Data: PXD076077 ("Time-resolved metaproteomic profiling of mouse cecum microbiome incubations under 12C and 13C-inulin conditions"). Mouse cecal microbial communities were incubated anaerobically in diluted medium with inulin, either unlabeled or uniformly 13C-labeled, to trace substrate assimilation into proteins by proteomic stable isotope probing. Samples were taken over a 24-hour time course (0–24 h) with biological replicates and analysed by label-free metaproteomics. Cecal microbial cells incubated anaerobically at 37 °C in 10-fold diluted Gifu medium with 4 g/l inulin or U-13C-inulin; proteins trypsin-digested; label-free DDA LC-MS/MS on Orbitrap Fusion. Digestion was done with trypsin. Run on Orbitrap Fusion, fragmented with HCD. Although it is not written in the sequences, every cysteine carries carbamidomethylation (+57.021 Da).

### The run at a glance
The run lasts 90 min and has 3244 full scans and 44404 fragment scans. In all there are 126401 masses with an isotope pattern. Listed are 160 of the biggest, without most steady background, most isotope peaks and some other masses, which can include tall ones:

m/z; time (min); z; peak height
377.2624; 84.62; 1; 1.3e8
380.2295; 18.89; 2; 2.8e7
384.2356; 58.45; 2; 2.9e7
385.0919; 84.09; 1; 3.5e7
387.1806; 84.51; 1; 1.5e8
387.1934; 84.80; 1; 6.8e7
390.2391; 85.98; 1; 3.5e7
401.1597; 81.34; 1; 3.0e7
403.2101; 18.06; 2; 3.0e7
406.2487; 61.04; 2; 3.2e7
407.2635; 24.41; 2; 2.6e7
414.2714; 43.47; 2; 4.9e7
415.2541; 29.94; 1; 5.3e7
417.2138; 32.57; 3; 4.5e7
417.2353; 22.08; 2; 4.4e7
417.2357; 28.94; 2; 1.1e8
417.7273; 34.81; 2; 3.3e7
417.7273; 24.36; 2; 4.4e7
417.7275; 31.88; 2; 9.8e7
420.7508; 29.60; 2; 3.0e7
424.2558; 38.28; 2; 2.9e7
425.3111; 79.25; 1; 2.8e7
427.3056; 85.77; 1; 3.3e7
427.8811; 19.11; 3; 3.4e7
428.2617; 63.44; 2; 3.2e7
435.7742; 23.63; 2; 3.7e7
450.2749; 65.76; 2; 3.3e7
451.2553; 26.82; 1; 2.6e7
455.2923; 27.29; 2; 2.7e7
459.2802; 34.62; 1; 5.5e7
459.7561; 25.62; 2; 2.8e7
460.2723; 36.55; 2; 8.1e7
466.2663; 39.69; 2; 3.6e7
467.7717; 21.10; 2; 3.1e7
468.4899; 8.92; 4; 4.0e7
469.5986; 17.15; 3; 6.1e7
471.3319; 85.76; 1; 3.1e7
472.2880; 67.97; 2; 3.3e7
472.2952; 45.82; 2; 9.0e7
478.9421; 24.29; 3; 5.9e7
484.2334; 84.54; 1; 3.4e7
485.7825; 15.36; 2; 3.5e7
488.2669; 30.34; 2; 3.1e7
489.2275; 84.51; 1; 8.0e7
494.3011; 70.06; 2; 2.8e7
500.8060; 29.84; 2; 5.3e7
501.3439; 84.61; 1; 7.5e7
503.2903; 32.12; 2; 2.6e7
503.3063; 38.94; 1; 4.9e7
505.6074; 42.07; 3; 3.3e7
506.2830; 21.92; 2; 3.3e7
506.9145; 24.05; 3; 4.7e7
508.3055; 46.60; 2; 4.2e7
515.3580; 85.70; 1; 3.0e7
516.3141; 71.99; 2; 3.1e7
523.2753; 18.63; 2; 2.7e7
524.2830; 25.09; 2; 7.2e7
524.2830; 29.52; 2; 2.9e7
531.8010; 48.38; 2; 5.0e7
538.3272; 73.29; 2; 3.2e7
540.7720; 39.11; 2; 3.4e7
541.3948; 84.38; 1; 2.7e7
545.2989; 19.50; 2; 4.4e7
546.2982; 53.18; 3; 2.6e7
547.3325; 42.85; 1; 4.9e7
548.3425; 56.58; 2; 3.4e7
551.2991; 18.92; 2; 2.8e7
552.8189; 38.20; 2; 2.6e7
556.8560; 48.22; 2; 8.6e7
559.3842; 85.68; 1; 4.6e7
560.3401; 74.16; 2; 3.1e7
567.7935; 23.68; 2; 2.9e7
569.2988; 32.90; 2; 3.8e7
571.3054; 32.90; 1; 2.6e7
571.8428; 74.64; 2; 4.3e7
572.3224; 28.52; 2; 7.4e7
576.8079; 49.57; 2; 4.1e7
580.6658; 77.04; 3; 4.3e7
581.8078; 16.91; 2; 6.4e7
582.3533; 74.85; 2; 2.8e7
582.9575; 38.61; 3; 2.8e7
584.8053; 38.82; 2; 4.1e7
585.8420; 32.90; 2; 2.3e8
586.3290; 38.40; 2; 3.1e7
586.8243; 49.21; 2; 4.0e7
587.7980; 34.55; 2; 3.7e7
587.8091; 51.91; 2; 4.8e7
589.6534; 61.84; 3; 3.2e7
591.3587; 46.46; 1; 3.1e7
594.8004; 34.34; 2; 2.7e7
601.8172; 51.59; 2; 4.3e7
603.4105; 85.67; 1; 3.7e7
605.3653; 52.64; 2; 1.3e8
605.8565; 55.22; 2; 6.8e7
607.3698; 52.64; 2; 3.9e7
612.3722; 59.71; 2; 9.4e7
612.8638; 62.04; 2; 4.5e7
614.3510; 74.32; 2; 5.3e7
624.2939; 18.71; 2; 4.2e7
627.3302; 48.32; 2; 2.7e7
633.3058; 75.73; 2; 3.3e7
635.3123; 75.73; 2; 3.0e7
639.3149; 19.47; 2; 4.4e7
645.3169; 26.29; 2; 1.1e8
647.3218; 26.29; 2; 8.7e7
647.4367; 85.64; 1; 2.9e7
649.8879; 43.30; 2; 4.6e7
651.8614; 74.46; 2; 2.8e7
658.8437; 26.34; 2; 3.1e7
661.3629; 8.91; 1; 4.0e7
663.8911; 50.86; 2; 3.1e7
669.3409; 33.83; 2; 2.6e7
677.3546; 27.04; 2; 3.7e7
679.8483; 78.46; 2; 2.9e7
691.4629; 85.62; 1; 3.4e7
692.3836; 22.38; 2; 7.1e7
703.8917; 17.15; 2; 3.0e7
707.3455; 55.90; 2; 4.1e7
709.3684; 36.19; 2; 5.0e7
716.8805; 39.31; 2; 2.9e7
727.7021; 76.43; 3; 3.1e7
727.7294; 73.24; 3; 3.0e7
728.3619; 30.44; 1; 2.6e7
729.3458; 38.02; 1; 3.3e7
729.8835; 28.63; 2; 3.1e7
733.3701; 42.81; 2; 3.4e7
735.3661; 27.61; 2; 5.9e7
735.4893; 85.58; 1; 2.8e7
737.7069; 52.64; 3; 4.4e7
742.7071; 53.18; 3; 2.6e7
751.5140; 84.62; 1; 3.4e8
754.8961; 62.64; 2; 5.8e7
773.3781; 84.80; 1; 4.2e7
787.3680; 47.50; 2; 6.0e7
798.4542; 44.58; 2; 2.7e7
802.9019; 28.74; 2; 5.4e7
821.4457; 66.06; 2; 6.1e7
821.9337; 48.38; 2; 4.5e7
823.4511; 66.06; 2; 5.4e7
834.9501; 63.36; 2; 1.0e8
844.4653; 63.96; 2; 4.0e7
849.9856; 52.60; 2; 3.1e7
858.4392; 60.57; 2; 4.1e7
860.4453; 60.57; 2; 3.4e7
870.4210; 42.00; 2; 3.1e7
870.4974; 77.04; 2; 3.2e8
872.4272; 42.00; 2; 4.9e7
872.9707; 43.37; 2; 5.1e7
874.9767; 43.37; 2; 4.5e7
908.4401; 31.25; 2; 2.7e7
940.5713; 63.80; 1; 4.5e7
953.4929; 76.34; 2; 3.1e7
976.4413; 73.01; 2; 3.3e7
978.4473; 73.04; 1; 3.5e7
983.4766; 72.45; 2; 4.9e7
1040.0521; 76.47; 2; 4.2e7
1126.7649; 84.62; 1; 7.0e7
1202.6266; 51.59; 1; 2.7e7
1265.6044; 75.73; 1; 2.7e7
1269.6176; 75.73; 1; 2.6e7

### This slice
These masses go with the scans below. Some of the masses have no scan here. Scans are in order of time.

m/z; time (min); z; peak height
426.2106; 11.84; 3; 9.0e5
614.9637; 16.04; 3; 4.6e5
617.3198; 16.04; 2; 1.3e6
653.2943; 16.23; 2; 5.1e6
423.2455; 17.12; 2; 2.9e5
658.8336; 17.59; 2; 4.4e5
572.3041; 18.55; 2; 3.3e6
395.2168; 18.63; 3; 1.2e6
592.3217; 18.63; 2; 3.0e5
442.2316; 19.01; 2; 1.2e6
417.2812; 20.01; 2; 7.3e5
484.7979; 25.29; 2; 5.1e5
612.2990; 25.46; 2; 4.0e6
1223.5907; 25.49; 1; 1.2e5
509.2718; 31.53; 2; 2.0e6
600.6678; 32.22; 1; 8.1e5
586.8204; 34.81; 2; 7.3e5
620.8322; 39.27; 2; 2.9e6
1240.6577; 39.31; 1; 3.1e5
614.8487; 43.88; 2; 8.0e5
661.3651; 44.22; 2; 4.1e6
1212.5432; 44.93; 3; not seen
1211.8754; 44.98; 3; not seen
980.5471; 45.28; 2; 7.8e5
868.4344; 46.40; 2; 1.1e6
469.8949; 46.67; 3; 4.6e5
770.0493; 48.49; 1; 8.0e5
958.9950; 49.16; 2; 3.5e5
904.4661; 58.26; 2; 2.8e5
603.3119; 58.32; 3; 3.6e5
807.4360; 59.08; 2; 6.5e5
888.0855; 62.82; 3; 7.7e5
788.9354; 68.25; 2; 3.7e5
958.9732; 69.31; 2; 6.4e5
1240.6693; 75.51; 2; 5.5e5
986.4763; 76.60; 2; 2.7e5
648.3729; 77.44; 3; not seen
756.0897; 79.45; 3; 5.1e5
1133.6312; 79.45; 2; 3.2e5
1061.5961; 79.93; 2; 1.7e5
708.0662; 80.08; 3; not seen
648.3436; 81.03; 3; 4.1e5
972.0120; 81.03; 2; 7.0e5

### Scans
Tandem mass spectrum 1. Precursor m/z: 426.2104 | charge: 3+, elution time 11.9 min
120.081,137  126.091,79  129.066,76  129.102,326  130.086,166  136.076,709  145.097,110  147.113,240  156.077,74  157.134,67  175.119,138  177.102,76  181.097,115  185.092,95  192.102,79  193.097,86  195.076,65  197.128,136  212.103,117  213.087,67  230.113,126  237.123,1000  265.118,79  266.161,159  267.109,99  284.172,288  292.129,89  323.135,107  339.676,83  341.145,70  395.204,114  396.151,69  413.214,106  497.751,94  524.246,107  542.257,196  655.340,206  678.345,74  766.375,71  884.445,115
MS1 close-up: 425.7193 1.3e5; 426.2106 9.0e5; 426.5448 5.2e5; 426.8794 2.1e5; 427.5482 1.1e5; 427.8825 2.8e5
Peptide call: TYQTQLEEHK [99%]
Fragment matches: 129.10 -> y1-18, 130.09 -> y1-17, 136.08 -> imm(Y), 147.11 -> y1, 212.10 -> int. QT-18, 230.11 -> int. QT, 237.12 -> a2, 265.12 -> b2, 266.16 -> y2-18, 267.11 -> int. EH, 284.17 -> y2, 292.13 -> int. YQ, 395.20 -> y3-18, 396.15 -> int. EEH, 413.21 -> y3, 497.75 -> y8-18^2, 524.25 -> y4-18, 542.26 -> y4, 655.34 -> y5, 766.38 -> y6-17, 884.45 -> y7

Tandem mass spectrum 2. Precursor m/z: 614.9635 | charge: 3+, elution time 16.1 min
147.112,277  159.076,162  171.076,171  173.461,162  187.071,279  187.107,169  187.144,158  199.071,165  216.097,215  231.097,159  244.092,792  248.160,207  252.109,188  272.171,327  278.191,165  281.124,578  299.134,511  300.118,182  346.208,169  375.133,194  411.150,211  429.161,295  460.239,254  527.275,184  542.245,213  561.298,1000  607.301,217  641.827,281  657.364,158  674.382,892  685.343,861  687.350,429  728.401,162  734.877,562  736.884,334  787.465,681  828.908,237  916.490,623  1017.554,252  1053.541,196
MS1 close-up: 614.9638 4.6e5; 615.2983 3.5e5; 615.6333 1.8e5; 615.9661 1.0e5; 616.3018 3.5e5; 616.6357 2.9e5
Peptide call: ADGMVSGATHSTANTVRPA [99%]
Fragment matches: 159.08 -> a2, 187.07 -> b2, 187.11 -> y2, 216.10 -> a3, 244.09 -> b3, 375.13 -> b4, 527.28 -> y10^2, 641.83 -> y13^2, 657.36 -> y6, 685.34 -> y14^2, 728.40 -> y7, 734.88 -> y15^2, 916.49 -> y9, 1053.54 -> y10

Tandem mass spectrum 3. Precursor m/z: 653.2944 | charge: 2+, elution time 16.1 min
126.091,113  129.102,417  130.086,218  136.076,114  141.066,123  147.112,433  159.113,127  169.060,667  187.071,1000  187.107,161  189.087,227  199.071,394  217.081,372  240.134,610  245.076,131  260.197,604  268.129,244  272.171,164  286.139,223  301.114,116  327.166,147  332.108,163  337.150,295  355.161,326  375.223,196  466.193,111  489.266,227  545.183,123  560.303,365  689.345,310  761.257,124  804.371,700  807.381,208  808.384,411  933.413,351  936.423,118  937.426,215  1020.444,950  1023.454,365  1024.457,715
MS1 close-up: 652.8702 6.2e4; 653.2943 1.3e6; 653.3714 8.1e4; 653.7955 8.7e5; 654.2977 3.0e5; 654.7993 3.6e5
Peptide call: EGVSEDEANDIK [99%]
Fragment matches: 129.10 -> y1-18, 130.09 -> y1-17, 147.11 -> y1, 159.11 -> int. VS-28, 169.06 -> b2-18, 187.07 -> b2, 187.11 -> int. VS, 189.09 -> int. SE-28, 199.07 -> int. SE-18, 217.08 -> int. SE, 245.08 -> int. ED, 260.20 -> y2, 268.13 -> b3-18, 286.14 -> b3, 301.11 -> int. AND, 332.11 -> int. SED, 355.16 -> b4-18, 375.22 -> y3, 489.27 -> y4, 560.30 -> y5, 689.35 -> y6, 804.37 -> y7, 933.41 -> y8, 1020.44 -> y9

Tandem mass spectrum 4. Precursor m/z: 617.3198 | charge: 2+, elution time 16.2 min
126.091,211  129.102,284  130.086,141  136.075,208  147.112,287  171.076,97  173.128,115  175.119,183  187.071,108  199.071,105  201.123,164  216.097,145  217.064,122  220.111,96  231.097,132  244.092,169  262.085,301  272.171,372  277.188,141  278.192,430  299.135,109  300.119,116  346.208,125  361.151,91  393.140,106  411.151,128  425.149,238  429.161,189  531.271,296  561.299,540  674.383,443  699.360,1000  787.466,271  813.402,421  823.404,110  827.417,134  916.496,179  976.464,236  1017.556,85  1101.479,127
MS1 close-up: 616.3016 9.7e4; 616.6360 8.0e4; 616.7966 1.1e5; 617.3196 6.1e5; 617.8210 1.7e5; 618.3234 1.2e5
Peptide call: ESTELISQAQK [99%]
Fragment matches: 129.10 -> y1-18, 130.09 -> y1-17, 147.11 -> y1, 199.07 -> b2-18, 300.12 -> b3-18, 346.21 -> y3, 429.16 -> b4-18, 561.30 -> y5, 674.38 -> y6, 787.47 -> y7, 1017.56 -> y9

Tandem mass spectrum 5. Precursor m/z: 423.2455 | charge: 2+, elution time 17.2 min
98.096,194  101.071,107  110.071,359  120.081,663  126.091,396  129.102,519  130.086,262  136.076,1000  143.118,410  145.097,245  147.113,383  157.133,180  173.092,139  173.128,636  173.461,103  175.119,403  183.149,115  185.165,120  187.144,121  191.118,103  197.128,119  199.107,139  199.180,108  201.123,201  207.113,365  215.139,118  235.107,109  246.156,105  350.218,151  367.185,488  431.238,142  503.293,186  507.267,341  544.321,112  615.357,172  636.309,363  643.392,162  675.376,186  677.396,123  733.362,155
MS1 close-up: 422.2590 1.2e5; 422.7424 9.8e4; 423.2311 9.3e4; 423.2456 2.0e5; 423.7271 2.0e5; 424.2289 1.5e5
Peptide call: GITAASLGR [50%] or ITGAREAK [10%]
Fragment matches, taking the likeliest candidate: 143.12 -> a2, 175.12 -> y1, 503.29 -> y5, 675.38 -> y7

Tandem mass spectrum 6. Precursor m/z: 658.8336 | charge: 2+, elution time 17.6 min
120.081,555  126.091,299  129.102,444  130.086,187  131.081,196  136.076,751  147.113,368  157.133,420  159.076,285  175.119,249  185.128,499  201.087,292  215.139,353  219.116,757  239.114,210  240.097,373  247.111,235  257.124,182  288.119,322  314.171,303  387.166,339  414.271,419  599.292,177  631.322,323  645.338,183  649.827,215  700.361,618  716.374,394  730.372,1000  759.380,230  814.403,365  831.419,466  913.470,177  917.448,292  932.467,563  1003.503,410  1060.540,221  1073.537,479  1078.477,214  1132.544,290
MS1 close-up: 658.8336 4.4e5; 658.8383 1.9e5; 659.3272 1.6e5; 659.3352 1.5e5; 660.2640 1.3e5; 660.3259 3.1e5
Peptide call: IAEATTPEEVTR [90%]
Fragment matches: 157.13 -> a2, 175.12 -> y1, 185.13 -> b2, 314.17 -> b3, 649.83 -> precursor-18^2, 730.37 -> y6, 831.42 -> y7, 932.47 -> y8, 1003.50 -> y9, 1132.54 -> y10

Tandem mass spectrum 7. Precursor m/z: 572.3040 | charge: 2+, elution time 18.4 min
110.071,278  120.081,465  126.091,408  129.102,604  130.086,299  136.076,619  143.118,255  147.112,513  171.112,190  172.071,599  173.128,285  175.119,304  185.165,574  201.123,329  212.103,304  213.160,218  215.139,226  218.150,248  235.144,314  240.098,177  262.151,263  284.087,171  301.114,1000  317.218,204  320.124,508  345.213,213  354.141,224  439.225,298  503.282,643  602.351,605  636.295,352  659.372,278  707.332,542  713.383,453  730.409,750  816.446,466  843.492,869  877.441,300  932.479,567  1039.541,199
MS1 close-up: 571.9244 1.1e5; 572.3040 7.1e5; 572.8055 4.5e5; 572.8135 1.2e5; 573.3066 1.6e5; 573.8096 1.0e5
Peptide call: NGEIQVGEVAK [99%]
Fragment matches: 129.10 -> y1-18, 130.09 -> y1-17, 143.12 -> int. VA-28, 147.11 -> y1, 171.11 -> int. VA, 172.07 -> b2, 201.12 -> y2-17, 218.15 -> y2, 284.09 -> b3-17, 301.11 -> b3, 317.22 -> y3, 503.28 -> y5, 602.35 -> y6, 713.38 -> y7-17, 730.41 -> y7, 843.49 -> y8

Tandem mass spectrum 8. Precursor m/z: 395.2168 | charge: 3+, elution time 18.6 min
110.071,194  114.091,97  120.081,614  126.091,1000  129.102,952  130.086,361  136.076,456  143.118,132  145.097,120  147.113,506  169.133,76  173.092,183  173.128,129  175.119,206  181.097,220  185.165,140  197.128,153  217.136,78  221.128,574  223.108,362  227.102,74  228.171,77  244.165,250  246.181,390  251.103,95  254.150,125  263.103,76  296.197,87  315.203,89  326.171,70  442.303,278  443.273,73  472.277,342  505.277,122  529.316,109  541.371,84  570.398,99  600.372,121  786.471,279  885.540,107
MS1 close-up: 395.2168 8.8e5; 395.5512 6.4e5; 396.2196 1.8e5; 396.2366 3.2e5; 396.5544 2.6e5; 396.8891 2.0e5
Peptide call: TFDSYKPVVK [99%]
Fragment matches: 120.08 -> imm(F), 129.10 -> y1-18, 130.09 -> y1-17, 136.08 -> imm(Y), 147.11 -> y1, 173.13 -> y3^2, 221.13 -> a2, 228.17 -> y2-18, 246.18 -> y2, 296.20 -> int. PVV, 442.30 -> y4, 570.40 -> y5

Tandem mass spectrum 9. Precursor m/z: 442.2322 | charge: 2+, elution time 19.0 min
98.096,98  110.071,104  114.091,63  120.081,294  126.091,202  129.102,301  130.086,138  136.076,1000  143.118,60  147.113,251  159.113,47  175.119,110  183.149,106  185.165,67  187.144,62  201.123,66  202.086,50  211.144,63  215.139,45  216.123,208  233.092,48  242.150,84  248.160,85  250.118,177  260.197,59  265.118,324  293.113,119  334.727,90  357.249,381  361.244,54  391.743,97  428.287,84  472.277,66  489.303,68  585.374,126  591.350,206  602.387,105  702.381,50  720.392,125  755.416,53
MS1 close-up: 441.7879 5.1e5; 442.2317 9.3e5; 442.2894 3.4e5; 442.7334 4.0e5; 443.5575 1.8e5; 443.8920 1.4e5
Peptide call: YEYAPIK [99%]
Fragment matches: 129.10 -> y1-18, 130.09 -> y1-17, 136.08 -> imm(Y), 147.11 -> y1, 183.15 -> int. PI-28, 211.14 -> int. PI, 260.20 -> y2, 265.12 -> a2, 293.11 -> b2, 357.25 -> y3, 428.29 -> y4, 591.35 -> y5, 702.38 -> y6-18, 720.39 -> y6

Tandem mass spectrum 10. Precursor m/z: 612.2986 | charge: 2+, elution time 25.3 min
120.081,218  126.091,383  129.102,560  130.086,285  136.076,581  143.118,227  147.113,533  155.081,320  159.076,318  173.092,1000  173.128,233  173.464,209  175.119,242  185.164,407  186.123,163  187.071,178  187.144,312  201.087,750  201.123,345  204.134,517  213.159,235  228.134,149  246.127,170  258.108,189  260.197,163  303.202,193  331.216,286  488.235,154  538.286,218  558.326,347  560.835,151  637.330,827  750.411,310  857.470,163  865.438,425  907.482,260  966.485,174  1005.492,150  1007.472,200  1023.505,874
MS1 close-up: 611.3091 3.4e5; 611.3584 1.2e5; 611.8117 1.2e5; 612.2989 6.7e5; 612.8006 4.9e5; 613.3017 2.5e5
Peptide call: AEGTDIGNYVGK [99%]
Fragment matches: 129.10 -> y1-18, 130.09 -> y1-17, 136.08 -> imm(Y), 147.11 -> y1, 159.08 -> int. GT, 173.09 -> a2, 186.12 -> y2-18, 187.07 -> int. EG, 201.09 -> b2, 204.13 -> y2, 258.11 -> b3, 303.20 -> y3, 637.33 -> y6, 750.41 -> y7, 865.44 -> y8, 966.49 -> y9, 1005.49 -> y10-18, 1023.51 -> y10

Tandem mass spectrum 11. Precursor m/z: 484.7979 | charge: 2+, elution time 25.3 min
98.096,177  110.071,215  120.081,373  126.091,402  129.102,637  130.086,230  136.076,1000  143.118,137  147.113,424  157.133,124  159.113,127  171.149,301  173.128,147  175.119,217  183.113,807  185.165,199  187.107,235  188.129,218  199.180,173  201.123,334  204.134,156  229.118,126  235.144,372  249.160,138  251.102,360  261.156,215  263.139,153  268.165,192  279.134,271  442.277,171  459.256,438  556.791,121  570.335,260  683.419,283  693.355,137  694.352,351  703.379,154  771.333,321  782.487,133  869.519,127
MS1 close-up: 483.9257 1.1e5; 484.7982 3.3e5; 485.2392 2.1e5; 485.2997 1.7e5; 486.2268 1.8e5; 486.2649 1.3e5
Peptide call: VSVLQAPVR [99%]
Fragment matches: 159.11 -> a2, 175.12 -> y1, 187.11 -> b2, 268.17 -> b3-18, 442.28 -> y4, 570.34 -> y5, 683.42 -> y6, 782.49 -> y7, 869.52 -> y8

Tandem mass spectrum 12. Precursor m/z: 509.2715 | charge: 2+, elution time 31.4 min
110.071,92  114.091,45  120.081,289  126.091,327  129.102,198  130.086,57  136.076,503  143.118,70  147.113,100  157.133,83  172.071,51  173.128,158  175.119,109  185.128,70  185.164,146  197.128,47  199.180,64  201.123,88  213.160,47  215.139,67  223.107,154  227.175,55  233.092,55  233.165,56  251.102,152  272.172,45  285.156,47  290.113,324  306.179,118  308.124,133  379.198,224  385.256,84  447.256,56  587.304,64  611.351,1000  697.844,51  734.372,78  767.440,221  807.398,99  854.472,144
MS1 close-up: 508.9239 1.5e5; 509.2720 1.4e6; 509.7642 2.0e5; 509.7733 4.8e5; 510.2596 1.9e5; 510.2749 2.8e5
Peptide call: YSGVPELPR [99%]
Fragment matches: 136.08 -> imm(Y), 175.12 -> y1, 197.13 -> int. VP, 223.11 -> a2, 233.09 -> b2-18, 251.10 -> b2, 272.17 -> y2, 290.11 -> b3-18, 306.18 -> y5^2, 308.12 -> b3, 385.26 -> y3, 611.35 -> y5, 767.44 -> y7, 854.47 -> y8

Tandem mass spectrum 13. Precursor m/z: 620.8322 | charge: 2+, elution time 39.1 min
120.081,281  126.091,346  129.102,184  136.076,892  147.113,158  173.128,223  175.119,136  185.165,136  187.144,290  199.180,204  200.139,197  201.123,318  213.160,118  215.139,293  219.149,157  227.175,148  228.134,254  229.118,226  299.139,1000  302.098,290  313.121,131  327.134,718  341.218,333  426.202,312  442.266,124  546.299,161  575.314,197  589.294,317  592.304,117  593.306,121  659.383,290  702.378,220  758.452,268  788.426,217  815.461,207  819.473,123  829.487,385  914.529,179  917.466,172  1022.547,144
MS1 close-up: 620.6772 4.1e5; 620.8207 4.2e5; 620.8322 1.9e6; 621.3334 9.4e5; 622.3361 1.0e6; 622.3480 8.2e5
Peptide call: YYVLLGAQDAK [99%]
Fragment matches: 129.10 -> y1-18, 136.08 -> imm(Y), 147.11 -> y1, 185.17 -> int. VL-28, 199.18 -> int. LL-28, 200.14 -> y2-18, 201.12 -> y2-17, 213.16 -> int. VL, 227.18 -> int. LL, 299.14 -> a2, 327.13 -> b2, 426.20 -> b3, 589.29 -> y6, 702.38 -> y7, 815.46 -> y8, 914.53 -> y9

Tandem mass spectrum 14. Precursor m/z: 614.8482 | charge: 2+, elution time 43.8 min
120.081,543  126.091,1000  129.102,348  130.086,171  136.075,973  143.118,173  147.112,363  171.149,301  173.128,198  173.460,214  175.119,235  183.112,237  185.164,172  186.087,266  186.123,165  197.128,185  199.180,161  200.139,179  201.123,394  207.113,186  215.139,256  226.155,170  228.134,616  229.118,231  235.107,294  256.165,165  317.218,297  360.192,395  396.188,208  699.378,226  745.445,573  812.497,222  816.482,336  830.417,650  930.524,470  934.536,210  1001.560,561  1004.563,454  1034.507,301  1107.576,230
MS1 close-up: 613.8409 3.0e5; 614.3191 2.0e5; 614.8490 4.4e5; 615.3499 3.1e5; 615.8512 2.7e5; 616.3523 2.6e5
Peptide call: AGVANASLLDGIK [99%]
Fragment matches: 129.10 -> y1-18, 130.09 -> y1-17, 147.11 -> y1, 200.14 -> a3, 228.13 -> b3, 317.22 -> y3, 396.19 -> b5-17, 745.45 -> y7, 816.48 -> y8, 930.52 -> y9, 1001.56 -> y10

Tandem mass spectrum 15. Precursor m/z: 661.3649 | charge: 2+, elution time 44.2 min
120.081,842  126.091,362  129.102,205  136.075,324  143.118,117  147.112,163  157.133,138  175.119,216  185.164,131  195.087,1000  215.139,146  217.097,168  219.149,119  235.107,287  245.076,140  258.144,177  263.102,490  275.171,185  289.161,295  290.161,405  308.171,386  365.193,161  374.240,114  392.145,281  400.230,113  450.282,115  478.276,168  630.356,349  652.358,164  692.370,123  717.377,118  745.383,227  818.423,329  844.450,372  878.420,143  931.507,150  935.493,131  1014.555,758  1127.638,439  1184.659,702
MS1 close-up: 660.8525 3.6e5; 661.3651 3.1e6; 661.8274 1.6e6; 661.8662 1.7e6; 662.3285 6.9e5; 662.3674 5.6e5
Peptide call: HGIGIVDIVENR [99%]
Fragment matches: 175.12 -> y1, 195.09 -> b2, 289.16 -> y2, 290.16 -> b3-18, 308.17 -> b3, 365.19 -> b4, 450.28 -> a5, 478.28 -> b5, 630.36 -> y5, 652.36 -> precursor-18^2, 692.37 -> b7, 745.38 -> y6, 844.45 -> y7, 1014.56 -> y9, 1127.64 -> y10, 1184.66 -> y11
Probable second peptide in the scan: FDELTDDLVQK (2+), giving 147.11 -> y1, 263.10 -> b2, 275.17 -> y2, 374.24 -> y3, 392.15 -> b3, 717.38 -> y6, 818.42 -> y7, 931.51 -> y8

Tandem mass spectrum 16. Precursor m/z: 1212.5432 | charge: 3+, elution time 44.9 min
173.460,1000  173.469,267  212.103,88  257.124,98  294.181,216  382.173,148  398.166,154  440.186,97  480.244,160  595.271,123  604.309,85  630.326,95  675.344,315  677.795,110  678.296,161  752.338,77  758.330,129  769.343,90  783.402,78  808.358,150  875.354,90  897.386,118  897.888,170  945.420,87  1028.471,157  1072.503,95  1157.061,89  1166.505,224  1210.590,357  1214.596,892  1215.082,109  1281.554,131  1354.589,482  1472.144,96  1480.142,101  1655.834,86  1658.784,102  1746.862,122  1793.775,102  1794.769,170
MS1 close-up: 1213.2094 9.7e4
Peptide call: LYQQAAPQGDPNAQGSVDPNGGNPGGDGNVYDADFK selected as M+2 [90%]
Fragment matches: 212.10 -> int. PGG, 257.12 -> int. AQG, 294.18 -> y2, 398.17 -> int. PQGD, 440.19 -> int. PNGGN, 480.24 -> y4, 595.27 -> y5, 604.31 -> b5, 675.34 -> b6, 677.80 -> y13^2, 678.30 -> y13^2+i, 758.33 -> y6, 897.39 -> y18^2, 897.89 -> y18^2+i, 1028.47 -> y9, 1072.50 -> b10, 1281.55 -> y26^2, 1354.59 -> y13, 1480.14 -> y30^2, 1793.78 -> y18, 1794.77 -> y18+i

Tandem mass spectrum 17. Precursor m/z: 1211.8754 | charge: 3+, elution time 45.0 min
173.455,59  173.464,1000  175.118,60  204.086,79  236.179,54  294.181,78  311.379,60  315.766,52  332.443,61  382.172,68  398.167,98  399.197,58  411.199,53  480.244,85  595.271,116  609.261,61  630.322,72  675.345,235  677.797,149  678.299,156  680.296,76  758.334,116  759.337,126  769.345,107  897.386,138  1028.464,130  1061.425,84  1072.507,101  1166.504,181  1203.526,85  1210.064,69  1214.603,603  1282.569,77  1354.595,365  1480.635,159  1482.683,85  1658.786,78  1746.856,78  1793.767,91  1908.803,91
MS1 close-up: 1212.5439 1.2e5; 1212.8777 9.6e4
Peptide call: LYQQAAPQGDPNAQGSVDPNGGNPGGDGNVYDADFK [90%]
Fragment matches: 294.18 -> y2, 398.17 -> int. PQGD, 399.20 -> int. QQAA, 411.20 -> int. PNAQ, 480.24 -> y4, 595.27 -> y5, 609.26 -> int. PQGDPN, 675.35 -> b6, 677.80 -> y13^2, 678.30 -> y13^2+i, 758.33 -> y6, 897.39 -> y18^2, 1028.46 -> y9, 1072.51 -> b10, 1354.60 -> y13, 1482.68 -> b14, 1793.77 -> y18, 1908.80 -> y19

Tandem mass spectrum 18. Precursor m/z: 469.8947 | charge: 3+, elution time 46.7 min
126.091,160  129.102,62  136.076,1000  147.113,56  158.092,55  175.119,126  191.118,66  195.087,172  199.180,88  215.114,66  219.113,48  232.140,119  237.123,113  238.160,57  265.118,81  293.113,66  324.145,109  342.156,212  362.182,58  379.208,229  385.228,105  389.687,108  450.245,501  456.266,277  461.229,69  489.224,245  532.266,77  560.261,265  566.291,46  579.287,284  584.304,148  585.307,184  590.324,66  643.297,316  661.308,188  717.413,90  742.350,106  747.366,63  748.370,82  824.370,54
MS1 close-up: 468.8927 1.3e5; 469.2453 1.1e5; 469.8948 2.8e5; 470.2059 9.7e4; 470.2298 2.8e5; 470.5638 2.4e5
Peptide call: ILNNEYLEDER [30%]
Fragment matches: 136.08 -> imm(Y), 158.09 -> y1-17, 175.12 -> y1, 199.18 -> a2, 566.29 -> b5-18, 584.30 -> b5, 643.30 -> y5-18, 661.31 -> y5, 747.37 -> b6, 824.37 -> y6

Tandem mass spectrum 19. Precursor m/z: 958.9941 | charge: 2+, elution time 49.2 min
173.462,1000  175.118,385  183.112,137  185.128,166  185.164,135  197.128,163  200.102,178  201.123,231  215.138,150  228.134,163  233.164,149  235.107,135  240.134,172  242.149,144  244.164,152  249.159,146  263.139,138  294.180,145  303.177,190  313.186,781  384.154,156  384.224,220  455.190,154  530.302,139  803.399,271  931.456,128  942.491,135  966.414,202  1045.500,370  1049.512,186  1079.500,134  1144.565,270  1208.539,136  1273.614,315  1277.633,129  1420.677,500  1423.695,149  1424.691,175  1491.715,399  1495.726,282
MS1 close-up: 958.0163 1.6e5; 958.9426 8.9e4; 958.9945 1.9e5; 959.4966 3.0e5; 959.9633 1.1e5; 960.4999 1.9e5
Peptide call: IAQIAFEVNQGTDNIGAR [99%]
Fragment matches: 175.12 -> y1, 185.13 -> b2, 200.10 -> int. AQ, 228.13 -> int. NI, 242.15 -> int. QI, 303.18 -> y3, 313.19 -> b3, 384.22 -> int. AQIA, 530.30 -> y5, 803.40 -> y8, 931.46 -> y9, 1045.50 -> y10, 1144.57 -> y11, 1273.61 -> y12, 1420.68 -> y13, 1491.72 -> y14

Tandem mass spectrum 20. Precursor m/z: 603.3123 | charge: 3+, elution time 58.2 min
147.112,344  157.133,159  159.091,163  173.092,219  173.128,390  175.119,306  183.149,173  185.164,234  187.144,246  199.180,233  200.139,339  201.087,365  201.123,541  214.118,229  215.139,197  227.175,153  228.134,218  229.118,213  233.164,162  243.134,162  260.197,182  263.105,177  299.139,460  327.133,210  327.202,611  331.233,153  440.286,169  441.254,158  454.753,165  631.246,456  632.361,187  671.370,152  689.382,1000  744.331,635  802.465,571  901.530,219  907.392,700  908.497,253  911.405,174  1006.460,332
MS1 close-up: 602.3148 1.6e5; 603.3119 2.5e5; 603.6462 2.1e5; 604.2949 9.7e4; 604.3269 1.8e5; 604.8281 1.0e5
Peptide call: SHENYLYVLGTAEALK [99%]
Fragment matches: 147.11 -> y1, 173.09 -> int. TA, 201.09 -> int. AE, 260.20 -> y2, 331.23 -> y3, 631.25 -> b5, 632.36 -> y6, 671.37 -> y7-18, 689.38 -> y7, 744.33 -> b6, 802.47 -> y8, 901.53 -> y9, 907.39 -> b7, 1006.46 -> b8

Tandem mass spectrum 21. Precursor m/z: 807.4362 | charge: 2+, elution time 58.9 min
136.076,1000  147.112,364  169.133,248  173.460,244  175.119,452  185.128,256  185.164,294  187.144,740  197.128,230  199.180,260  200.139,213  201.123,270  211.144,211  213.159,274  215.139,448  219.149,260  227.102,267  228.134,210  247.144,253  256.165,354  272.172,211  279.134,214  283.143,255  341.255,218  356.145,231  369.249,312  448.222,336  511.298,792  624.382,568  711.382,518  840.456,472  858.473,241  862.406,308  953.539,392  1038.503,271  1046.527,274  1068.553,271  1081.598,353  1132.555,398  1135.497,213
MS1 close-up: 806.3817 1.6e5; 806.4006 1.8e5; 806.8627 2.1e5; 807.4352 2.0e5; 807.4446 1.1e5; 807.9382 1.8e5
Peptide call: TLGNFQLTDIPAAPR [99%]
Fragment matches: 175.12 -> y1, 187.14 -> a2, 197.13 -> b2-18, 215.14 -> b2, 272.17 -> y2, 511.30 -> y5, 624.38 -> y6, 840.46 -> y8, 953.54 -> y9, 1081.60 -> y10

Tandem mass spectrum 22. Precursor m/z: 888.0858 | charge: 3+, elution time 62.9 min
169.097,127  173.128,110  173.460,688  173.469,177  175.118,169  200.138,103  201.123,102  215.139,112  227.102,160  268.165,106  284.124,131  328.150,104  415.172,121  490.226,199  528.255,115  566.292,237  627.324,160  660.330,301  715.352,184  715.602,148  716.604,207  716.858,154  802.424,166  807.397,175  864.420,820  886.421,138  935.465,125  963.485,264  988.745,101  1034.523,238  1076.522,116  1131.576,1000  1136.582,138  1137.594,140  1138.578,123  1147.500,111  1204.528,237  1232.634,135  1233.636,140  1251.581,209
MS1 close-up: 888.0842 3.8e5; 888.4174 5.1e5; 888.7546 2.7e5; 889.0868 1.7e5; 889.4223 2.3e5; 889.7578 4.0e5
Peptide call: YNHLVEEFDGPETPAVGFGIGEER [99%]
Fragment matches: 169.10 -> int. PA, 175.12 -> y1, 227.10 -> int. PE, 268.17 -> int. PAV, 284.12 -> int. GPE, 328.15 -> int. PET, 415.17 -> b3, 490.23 -> y4, 528.26 -> b4, 566.29 -> y11^2, 627.32 -> b5, 660.33 -> y6, 807.40 -> y7, 864.42 -> y8, 963.49 -> y9, 1034.52 -> y10, 1131.58 -> y11, 1147.50 -> b9, 1204.53 -> b10, 1232.63 -> y12, 1233.64 -> y12+i

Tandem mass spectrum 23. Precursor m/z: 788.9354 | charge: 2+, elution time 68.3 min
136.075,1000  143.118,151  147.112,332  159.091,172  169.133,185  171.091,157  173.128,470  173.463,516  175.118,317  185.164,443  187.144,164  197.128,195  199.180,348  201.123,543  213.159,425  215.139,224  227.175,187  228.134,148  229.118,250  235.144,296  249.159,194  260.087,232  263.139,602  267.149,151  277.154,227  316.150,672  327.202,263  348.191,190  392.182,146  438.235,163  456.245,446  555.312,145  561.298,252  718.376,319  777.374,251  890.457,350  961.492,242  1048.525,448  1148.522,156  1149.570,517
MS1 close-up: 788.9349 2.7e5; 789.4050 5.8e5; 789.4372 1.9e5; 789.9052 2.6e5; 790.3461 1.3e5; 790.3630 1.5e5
Peptide call: VLYDLGVVPTKEPF [55%]
Fragment matches: 136.08 -> imm(Y), 185.16 -> a2, 213.16 -> b2, 263.14 -> y2, 327.20 -> int. PTK, 392.18 -> y3, 456.25 -> int. PTKE, 718.38 -> y6

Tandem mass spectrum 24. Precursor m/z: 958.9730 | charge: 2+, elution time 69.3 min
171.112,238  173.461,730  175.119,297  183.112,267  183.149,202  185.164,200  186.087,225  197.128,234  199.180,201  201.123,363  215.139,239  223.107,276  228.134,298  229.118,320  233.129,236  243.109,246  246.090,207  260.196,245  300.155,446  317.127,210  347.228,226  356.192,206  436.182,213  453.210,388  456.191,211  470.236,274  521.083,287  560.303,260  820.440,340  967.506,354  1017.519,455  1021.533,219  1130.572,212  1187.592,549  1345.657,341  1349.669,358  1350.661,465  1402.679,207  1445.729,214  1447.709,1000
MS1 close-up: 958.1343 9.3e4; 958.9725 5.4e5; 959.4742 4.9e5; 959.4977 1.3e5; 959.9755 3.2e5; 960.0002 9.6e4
Peptide call: GVMNAVN[+0.9840]NVNTEINDALK [35%] or GVMNAVNN[+0.9840]VNTEINDALK [25%]
Fragment matches, taking the likeliest candidate: 260.20 -> y2, 456.19 -> b5-17, 560.30 -> y5, 1017.52 -> y9, 1345.66 -> y12

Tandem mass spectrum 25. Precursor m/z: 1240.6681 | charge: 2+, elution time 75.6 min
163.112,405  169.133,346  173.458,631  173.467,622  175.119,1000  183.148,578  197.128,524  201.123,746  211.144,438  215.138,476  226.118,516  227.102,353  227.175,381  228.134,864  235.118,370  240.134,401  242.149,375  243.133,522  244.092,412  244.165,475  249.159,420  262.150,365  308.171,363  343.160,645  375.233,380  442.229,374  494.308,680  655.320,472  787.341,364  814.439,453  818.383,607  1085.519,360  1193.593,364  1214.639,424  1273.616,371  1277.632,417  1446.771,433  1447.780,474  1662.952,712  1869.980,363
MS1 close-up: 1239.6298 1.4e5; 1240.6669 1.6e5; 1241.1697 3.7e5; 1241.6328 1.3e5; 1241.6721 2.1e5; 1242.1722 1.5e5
Peptide call: LGHFEAYGPILLGLNAPINDLSR [90%]
Fragment matches: 175.12 -> y1, 262.15 -> y2, 308.17 -> b3, 343.16 -> int. IND, 375.23 -> y3, 655.32 -> b6, 814.44 -> y7, 818.38 -> b7, 1662.95 -> y16

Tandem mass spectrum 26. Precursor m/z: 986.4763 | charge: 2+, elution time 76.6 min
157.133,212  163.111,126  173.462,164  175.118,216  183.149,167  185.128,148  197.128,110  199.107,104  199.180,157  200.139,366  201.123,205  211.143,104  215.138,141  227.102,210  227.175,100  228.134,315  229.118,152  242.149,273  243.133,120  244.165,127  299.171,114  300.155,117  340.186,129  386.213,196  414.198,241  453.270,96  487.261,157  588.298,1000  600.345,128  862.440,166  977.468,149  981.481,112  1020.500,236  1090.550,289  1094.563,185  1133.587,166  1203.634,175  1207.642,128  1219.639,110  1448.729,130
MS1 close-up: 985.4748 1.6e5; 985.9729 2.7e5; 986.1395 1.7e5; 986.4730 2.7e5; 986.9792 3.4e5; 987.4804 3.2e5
Peptide call: ALGMDDYILDFDITPNR selected as M+3 [99%]
Fragment matches: 157.13 -> a2, 175.12 -> y1, 185.13 -> b2, 242.15 -> b3, 386.21 -> y3, 487.26 -> y4, 600.35 -> y5, 862.44 -> y7, 977.47 -> y8, 1090.55 -> y9, 1203.63 -> y10

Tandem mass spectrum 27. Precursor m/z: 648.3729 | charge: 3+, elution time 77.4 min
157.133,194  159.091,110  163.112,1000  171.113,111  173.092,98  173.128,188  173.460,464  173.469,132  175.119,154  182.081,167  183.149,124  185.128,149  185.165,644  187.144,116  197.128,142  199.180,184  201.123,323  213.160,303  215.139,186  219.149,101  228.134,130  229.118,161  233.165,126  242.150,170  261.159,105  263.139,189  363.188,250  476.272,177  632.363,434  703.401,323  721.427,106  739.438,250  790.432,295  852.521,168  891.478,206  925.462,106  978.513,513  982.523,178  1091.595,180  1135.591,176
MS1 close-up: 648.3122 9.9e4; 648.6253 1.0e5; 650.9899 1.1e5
Peptide call: VLN[+0.9840]GLGIAIISTSAGVITDK [90%]
Fragment matches: 157.13 -> int. IA-28, 171.11 -> int. GL, 173.09 -> y3-18^2, 173.13 -> int. IS-28, 185.13 -> int. IA, 185.17 -> a2, 187.14 -> int. IT-28, 197.13 -> int. IT-18, 201.12 -> int. IS, 213.16 -> b2, 215.14 -> int. IT, 228.13 -> int. GLG, 229.12 -> int. LN[+0.9840], 242.15 -> int. GIA, 363.19 -> y3, 476.27 -> y4, 632.36 -> y6, 703.40 -> y7, 721.43 -> b8-18, 739.44 -> b8, 790.43 -> y8, 852.52 -> b9, 891.48 -> y9, 978.51 -> y10, 1091.60 -> y11

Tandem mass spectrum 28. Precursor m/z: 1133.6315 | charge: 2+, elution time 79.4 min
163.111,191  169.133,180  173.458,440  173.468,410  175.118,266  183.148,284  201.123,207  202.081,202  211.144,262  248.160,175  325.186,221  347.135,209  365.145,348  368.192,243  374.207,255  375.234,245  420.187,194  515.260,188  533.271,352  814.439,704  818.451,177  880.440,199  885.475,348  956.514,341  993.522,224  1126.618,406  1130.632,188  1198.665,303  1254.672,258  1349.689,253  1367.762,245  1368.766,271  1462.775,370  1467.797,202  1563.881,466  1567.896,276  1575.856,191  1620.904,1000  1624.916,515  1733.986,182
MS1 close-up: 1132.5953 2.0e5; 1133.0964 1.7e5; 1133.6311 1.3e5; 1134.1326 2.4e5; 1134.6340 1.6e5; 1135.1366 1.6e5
Peptide call: LGGFSAIGPVLQGLAAPINDLSR [99%]
Fragment matches: 175.12 -> y1, 183.15 -> int. PI-28, 201.12 -> int. LS, 211.14 -> int. PI, 325.19 -> int. PIN, 375.23 -> y3, 515.26 -> b6-18, 533.27 -> b6, 814.44 -> y7, 885.48 -> y8, 956.51 -> y9, 1126.62 -> y11, 1254.67 -> y12, 1367.76 -> y13, 1368.77 -> y13+i, 1563.88 -> y15, 1620.90 -> y16, 1733.99 -> y17

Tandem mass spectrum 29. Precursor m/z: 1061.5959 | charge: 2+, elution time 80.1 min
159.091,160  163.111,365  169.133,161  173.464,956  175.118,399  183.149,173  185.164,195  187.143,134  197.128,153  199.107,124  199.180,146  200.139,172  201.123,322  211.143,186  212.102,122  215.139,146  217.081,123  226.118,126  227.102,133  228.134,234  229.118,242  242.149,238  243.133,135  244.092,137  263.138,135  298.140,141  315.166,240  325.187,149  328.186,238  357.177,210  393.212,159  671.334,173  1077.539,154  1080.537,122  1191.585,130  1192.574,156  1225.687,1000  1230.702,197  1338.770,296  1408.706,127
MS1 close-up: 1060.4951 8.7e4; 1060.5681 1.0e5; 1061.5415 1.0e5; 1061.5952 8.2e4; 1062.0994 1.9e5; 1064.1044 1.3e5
Peptide call: ISNIQDILPLLQSVVQEGR [90%]
Fragment matches: 175.12 -> y1, 201.12 -> b2, 298.14 -> b3-17, 315.17 -> b3, 357.18 -> int. IQD, 671.33 -> b6, 1225.69 -> y11, 1338.77 -> y12

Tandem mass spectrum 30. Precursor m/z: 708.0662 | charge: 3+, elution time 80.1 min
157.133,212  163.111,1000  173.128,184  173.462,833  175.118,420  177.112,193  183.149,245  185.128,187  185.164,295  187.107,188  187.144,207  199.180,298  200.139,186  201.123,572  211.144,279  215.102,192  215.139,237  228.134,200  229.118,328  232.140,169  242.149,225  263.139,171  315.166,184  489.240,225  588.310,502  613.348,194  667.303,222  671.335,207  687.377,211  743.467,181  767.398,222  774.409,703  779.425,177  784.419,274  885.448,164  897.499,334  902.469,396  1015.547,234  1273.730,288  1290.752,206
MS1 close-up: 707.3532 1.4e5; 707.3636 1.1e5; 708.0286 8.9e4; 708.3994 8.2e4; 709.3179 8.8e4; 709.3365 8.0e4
The same neutral mass as scan 29, in a different charge state and at about the same time. Recurring here: that scan's b2, b3, b6 and y1.
Peptide call: ISNIQDILPLLQSVVQEGR [99%]
Fragment matches: 173.13 -> a2, 175.12 -> y1, 183.15 -> int. LP-28, 187.11 -> int. SV, 200.14 -> int. NI-28, 201.12 -> b2, 211.14 -> int. LP, 228.13 -> int. NI, 229.12 -> int. DI, 232.14 -> y2, 242.15 -> int. IQ, 315.17 -> b3, 489.24 -> y4, 588.31 -> y5, 613.35 -> y11^2, 671.34 -> b6, 687.38 -> y6, 767.40 -> b7-17, 774.41 -> y7, 784.42 -> b7, 885.45 -> y8-17, 897.50 -> b8, 902.47 -> y8, 1015.55 -> y9

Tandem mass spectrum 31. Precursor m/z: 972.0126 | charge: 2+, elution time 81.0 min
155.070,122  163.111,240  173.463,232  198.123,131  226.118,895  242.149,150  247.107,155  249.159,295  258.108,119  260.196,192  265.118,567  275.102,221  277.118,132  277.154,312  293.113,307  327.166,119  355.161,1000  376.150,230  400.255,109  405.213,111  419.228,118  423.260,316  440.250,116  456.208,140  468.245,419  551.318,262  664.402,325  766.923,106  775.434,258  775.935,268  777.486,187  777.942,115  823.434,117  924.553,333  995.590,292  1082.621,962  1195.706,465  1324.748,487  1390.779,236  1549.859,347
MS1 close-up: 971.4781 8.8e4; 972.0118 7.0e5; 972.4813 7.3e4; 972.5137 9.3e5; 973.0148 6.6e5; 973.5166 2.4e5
Peptide call: EYTPQEISAFILQYIK [99%]
Fragment matches: 198.12 -> int. PQ-28, 226.12 -> int. PQ, 242.15 -> int. LQ, 249.16 -> int. YI-28, 258.11 -> int. QE, 260.20 -> y2, 265.12 -> a2, 275.10 -> b2-18, 277.15 -> int. YI, 293.11 -> b2, 327.17 -> int. TPQ, 355.16 -> int. PQE, 376.15 -> b3-18, 405.21 -> int. LQY, 419.23 -> int. ISAF, 423.26 -> y3, 456.21 -> int. TPQE, 468.25 -> int. PQEI, 551.32 -> y4, 664.40 -> y5, 766.92 -> y13-17^2, 775.43 -> y13^2, 775.94 -> y13^2+i, 777.49 -> y6, 924.55 -> y7, 995.59 -> y8, 1082.62 -> y9, 1195.71 -> y10, 1324.75 -> y11, 1549.86 -> y13

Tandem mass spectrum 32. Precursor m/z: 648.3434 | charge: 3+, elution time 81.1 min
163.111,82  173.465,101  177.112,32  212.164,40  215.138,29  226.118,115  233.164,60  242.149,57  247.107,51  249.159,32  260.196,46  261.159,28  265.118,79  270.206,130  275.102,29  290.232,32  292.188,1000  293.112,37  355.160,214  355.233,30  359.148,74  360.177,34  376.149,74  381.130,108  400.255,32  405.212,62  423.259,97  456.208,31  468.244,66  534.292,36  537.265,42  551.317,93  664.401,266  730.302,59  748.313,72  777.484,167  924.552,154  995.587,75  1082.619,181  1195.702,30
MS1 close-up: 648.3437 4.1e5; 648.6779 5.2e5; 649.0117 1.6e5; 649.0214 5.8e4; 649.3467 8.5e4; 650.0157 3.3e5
Same neutral mass as scan 31, in a different charge state and at about the same time. The peaks in common include that scan's y3, y4, y5, y6, y7, y8, y9 and y10.
Peptide call: EYTPQEISAFILQYIK [99%]
Fragment matches: 260.20 -> y2, 265.12 -> a2, 275.10 -> b2-18, 293.11 -> b2, 355.16 -> int. PQE, 355.23 -> int. ILQ, 376.15 -> b3-18, 405.21 -> int. LQY, 423.26 -> y3, 456.21 -> int. TPQE, 468.24 -> int. PQEI, 534.29 -> y4-17, 551.32 -> y4, 664.40 -> y5, 730.30 -> b6-18, 748.31 -> b6, 777.48 -> y6, 924.55 -> y7, 995.59 -> y8, 1082.62 -> y9, 1195.70 -> y10

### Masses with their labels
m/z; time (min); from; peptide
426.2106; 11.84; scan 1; TYQTQLEEHK
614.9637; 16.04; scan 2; ADGMVSGATHSTANTVRPA
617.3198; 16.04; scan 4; ESTELISQAQK
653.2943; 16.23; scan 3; EGVSEDEANDIK
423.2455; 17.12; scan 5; GITAASLGR (uncertain)
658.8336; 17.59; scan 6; IAEATTPEEVTR
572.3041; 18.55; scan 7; NGEIQVGEVAK
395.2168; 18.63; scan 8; TFDSYKPVVK
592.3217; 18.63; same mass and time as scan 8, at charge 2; TFDSYKPVVK
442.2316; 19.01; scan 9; YEYAPIK
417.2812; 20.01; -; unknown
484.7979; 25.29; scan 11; VSVLQAPVR
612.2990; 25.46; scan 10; AEGTDIGNYVGK
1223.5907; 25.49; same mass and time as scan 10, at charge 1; AEGTDIGNYVGK
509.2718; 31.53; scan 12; YSGVPELPR
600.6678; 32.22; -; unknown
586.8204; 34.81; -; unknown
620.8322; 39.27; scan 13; YYVLLGAQDAK
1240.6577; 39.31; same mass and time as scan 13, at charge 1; YYVLLGAQDAK
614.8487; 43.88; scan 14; AGVANASLLDGIK
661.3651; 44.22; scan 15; HGIGIVDIVENR
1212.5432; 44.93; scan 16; LYQQAAPQGDPNAQGSVDPNGGNPGGDGNVYDADFK selected as M+2
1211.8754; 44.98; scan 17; LYQQAAPQGDPNAQGSVDPNGGNPGGDGNVYDADFK
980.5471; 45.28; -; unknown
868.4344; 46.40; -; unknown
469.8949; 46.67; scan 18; ILNNEYLEDER (only a guess)
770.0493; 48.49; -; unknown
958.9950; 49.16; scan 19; IAQIAFEVNQGTDNIGAR
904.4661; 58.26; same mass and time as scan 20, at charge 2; SHENYLYVLGTAEALK
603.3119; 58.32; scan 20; SHENYLYVLGTAEALK
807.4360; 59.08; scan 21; TLGNFQLTDIPAAPR
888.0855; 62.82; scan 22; YNHLVEEFDGPETPAVGFGIGEER
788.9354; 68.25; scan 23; VLYDLGVVPTKEPF (uncertain)
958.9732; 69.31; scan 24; GVMNAVN[+0.9840]NVNTEINDALK (only a guess)
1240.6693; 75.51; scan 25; LGHFEAYGPILLGLNAPINDLSR
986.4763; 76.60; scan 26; ALGMDDYILDFDITPNR selected as M+3
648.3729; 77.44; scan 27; VLN[+0.9840]GLGIAIISTSAGVITDK
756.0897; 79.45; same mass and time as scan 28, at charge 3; LGGFSAIGPVLQGLAAPINDLSR
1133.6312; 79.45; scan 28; LGGFSAIGPVLQGLAAPINDLSR
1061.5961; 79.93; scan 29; ISNIQDILPLLQSVVQEGR
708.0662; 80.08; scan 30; ISNIQDILPLLQSVVQEGR
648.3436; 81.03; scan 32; EYTPQEISAFILQYIK
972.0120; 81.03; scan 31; EYTPQEISAFILQYIK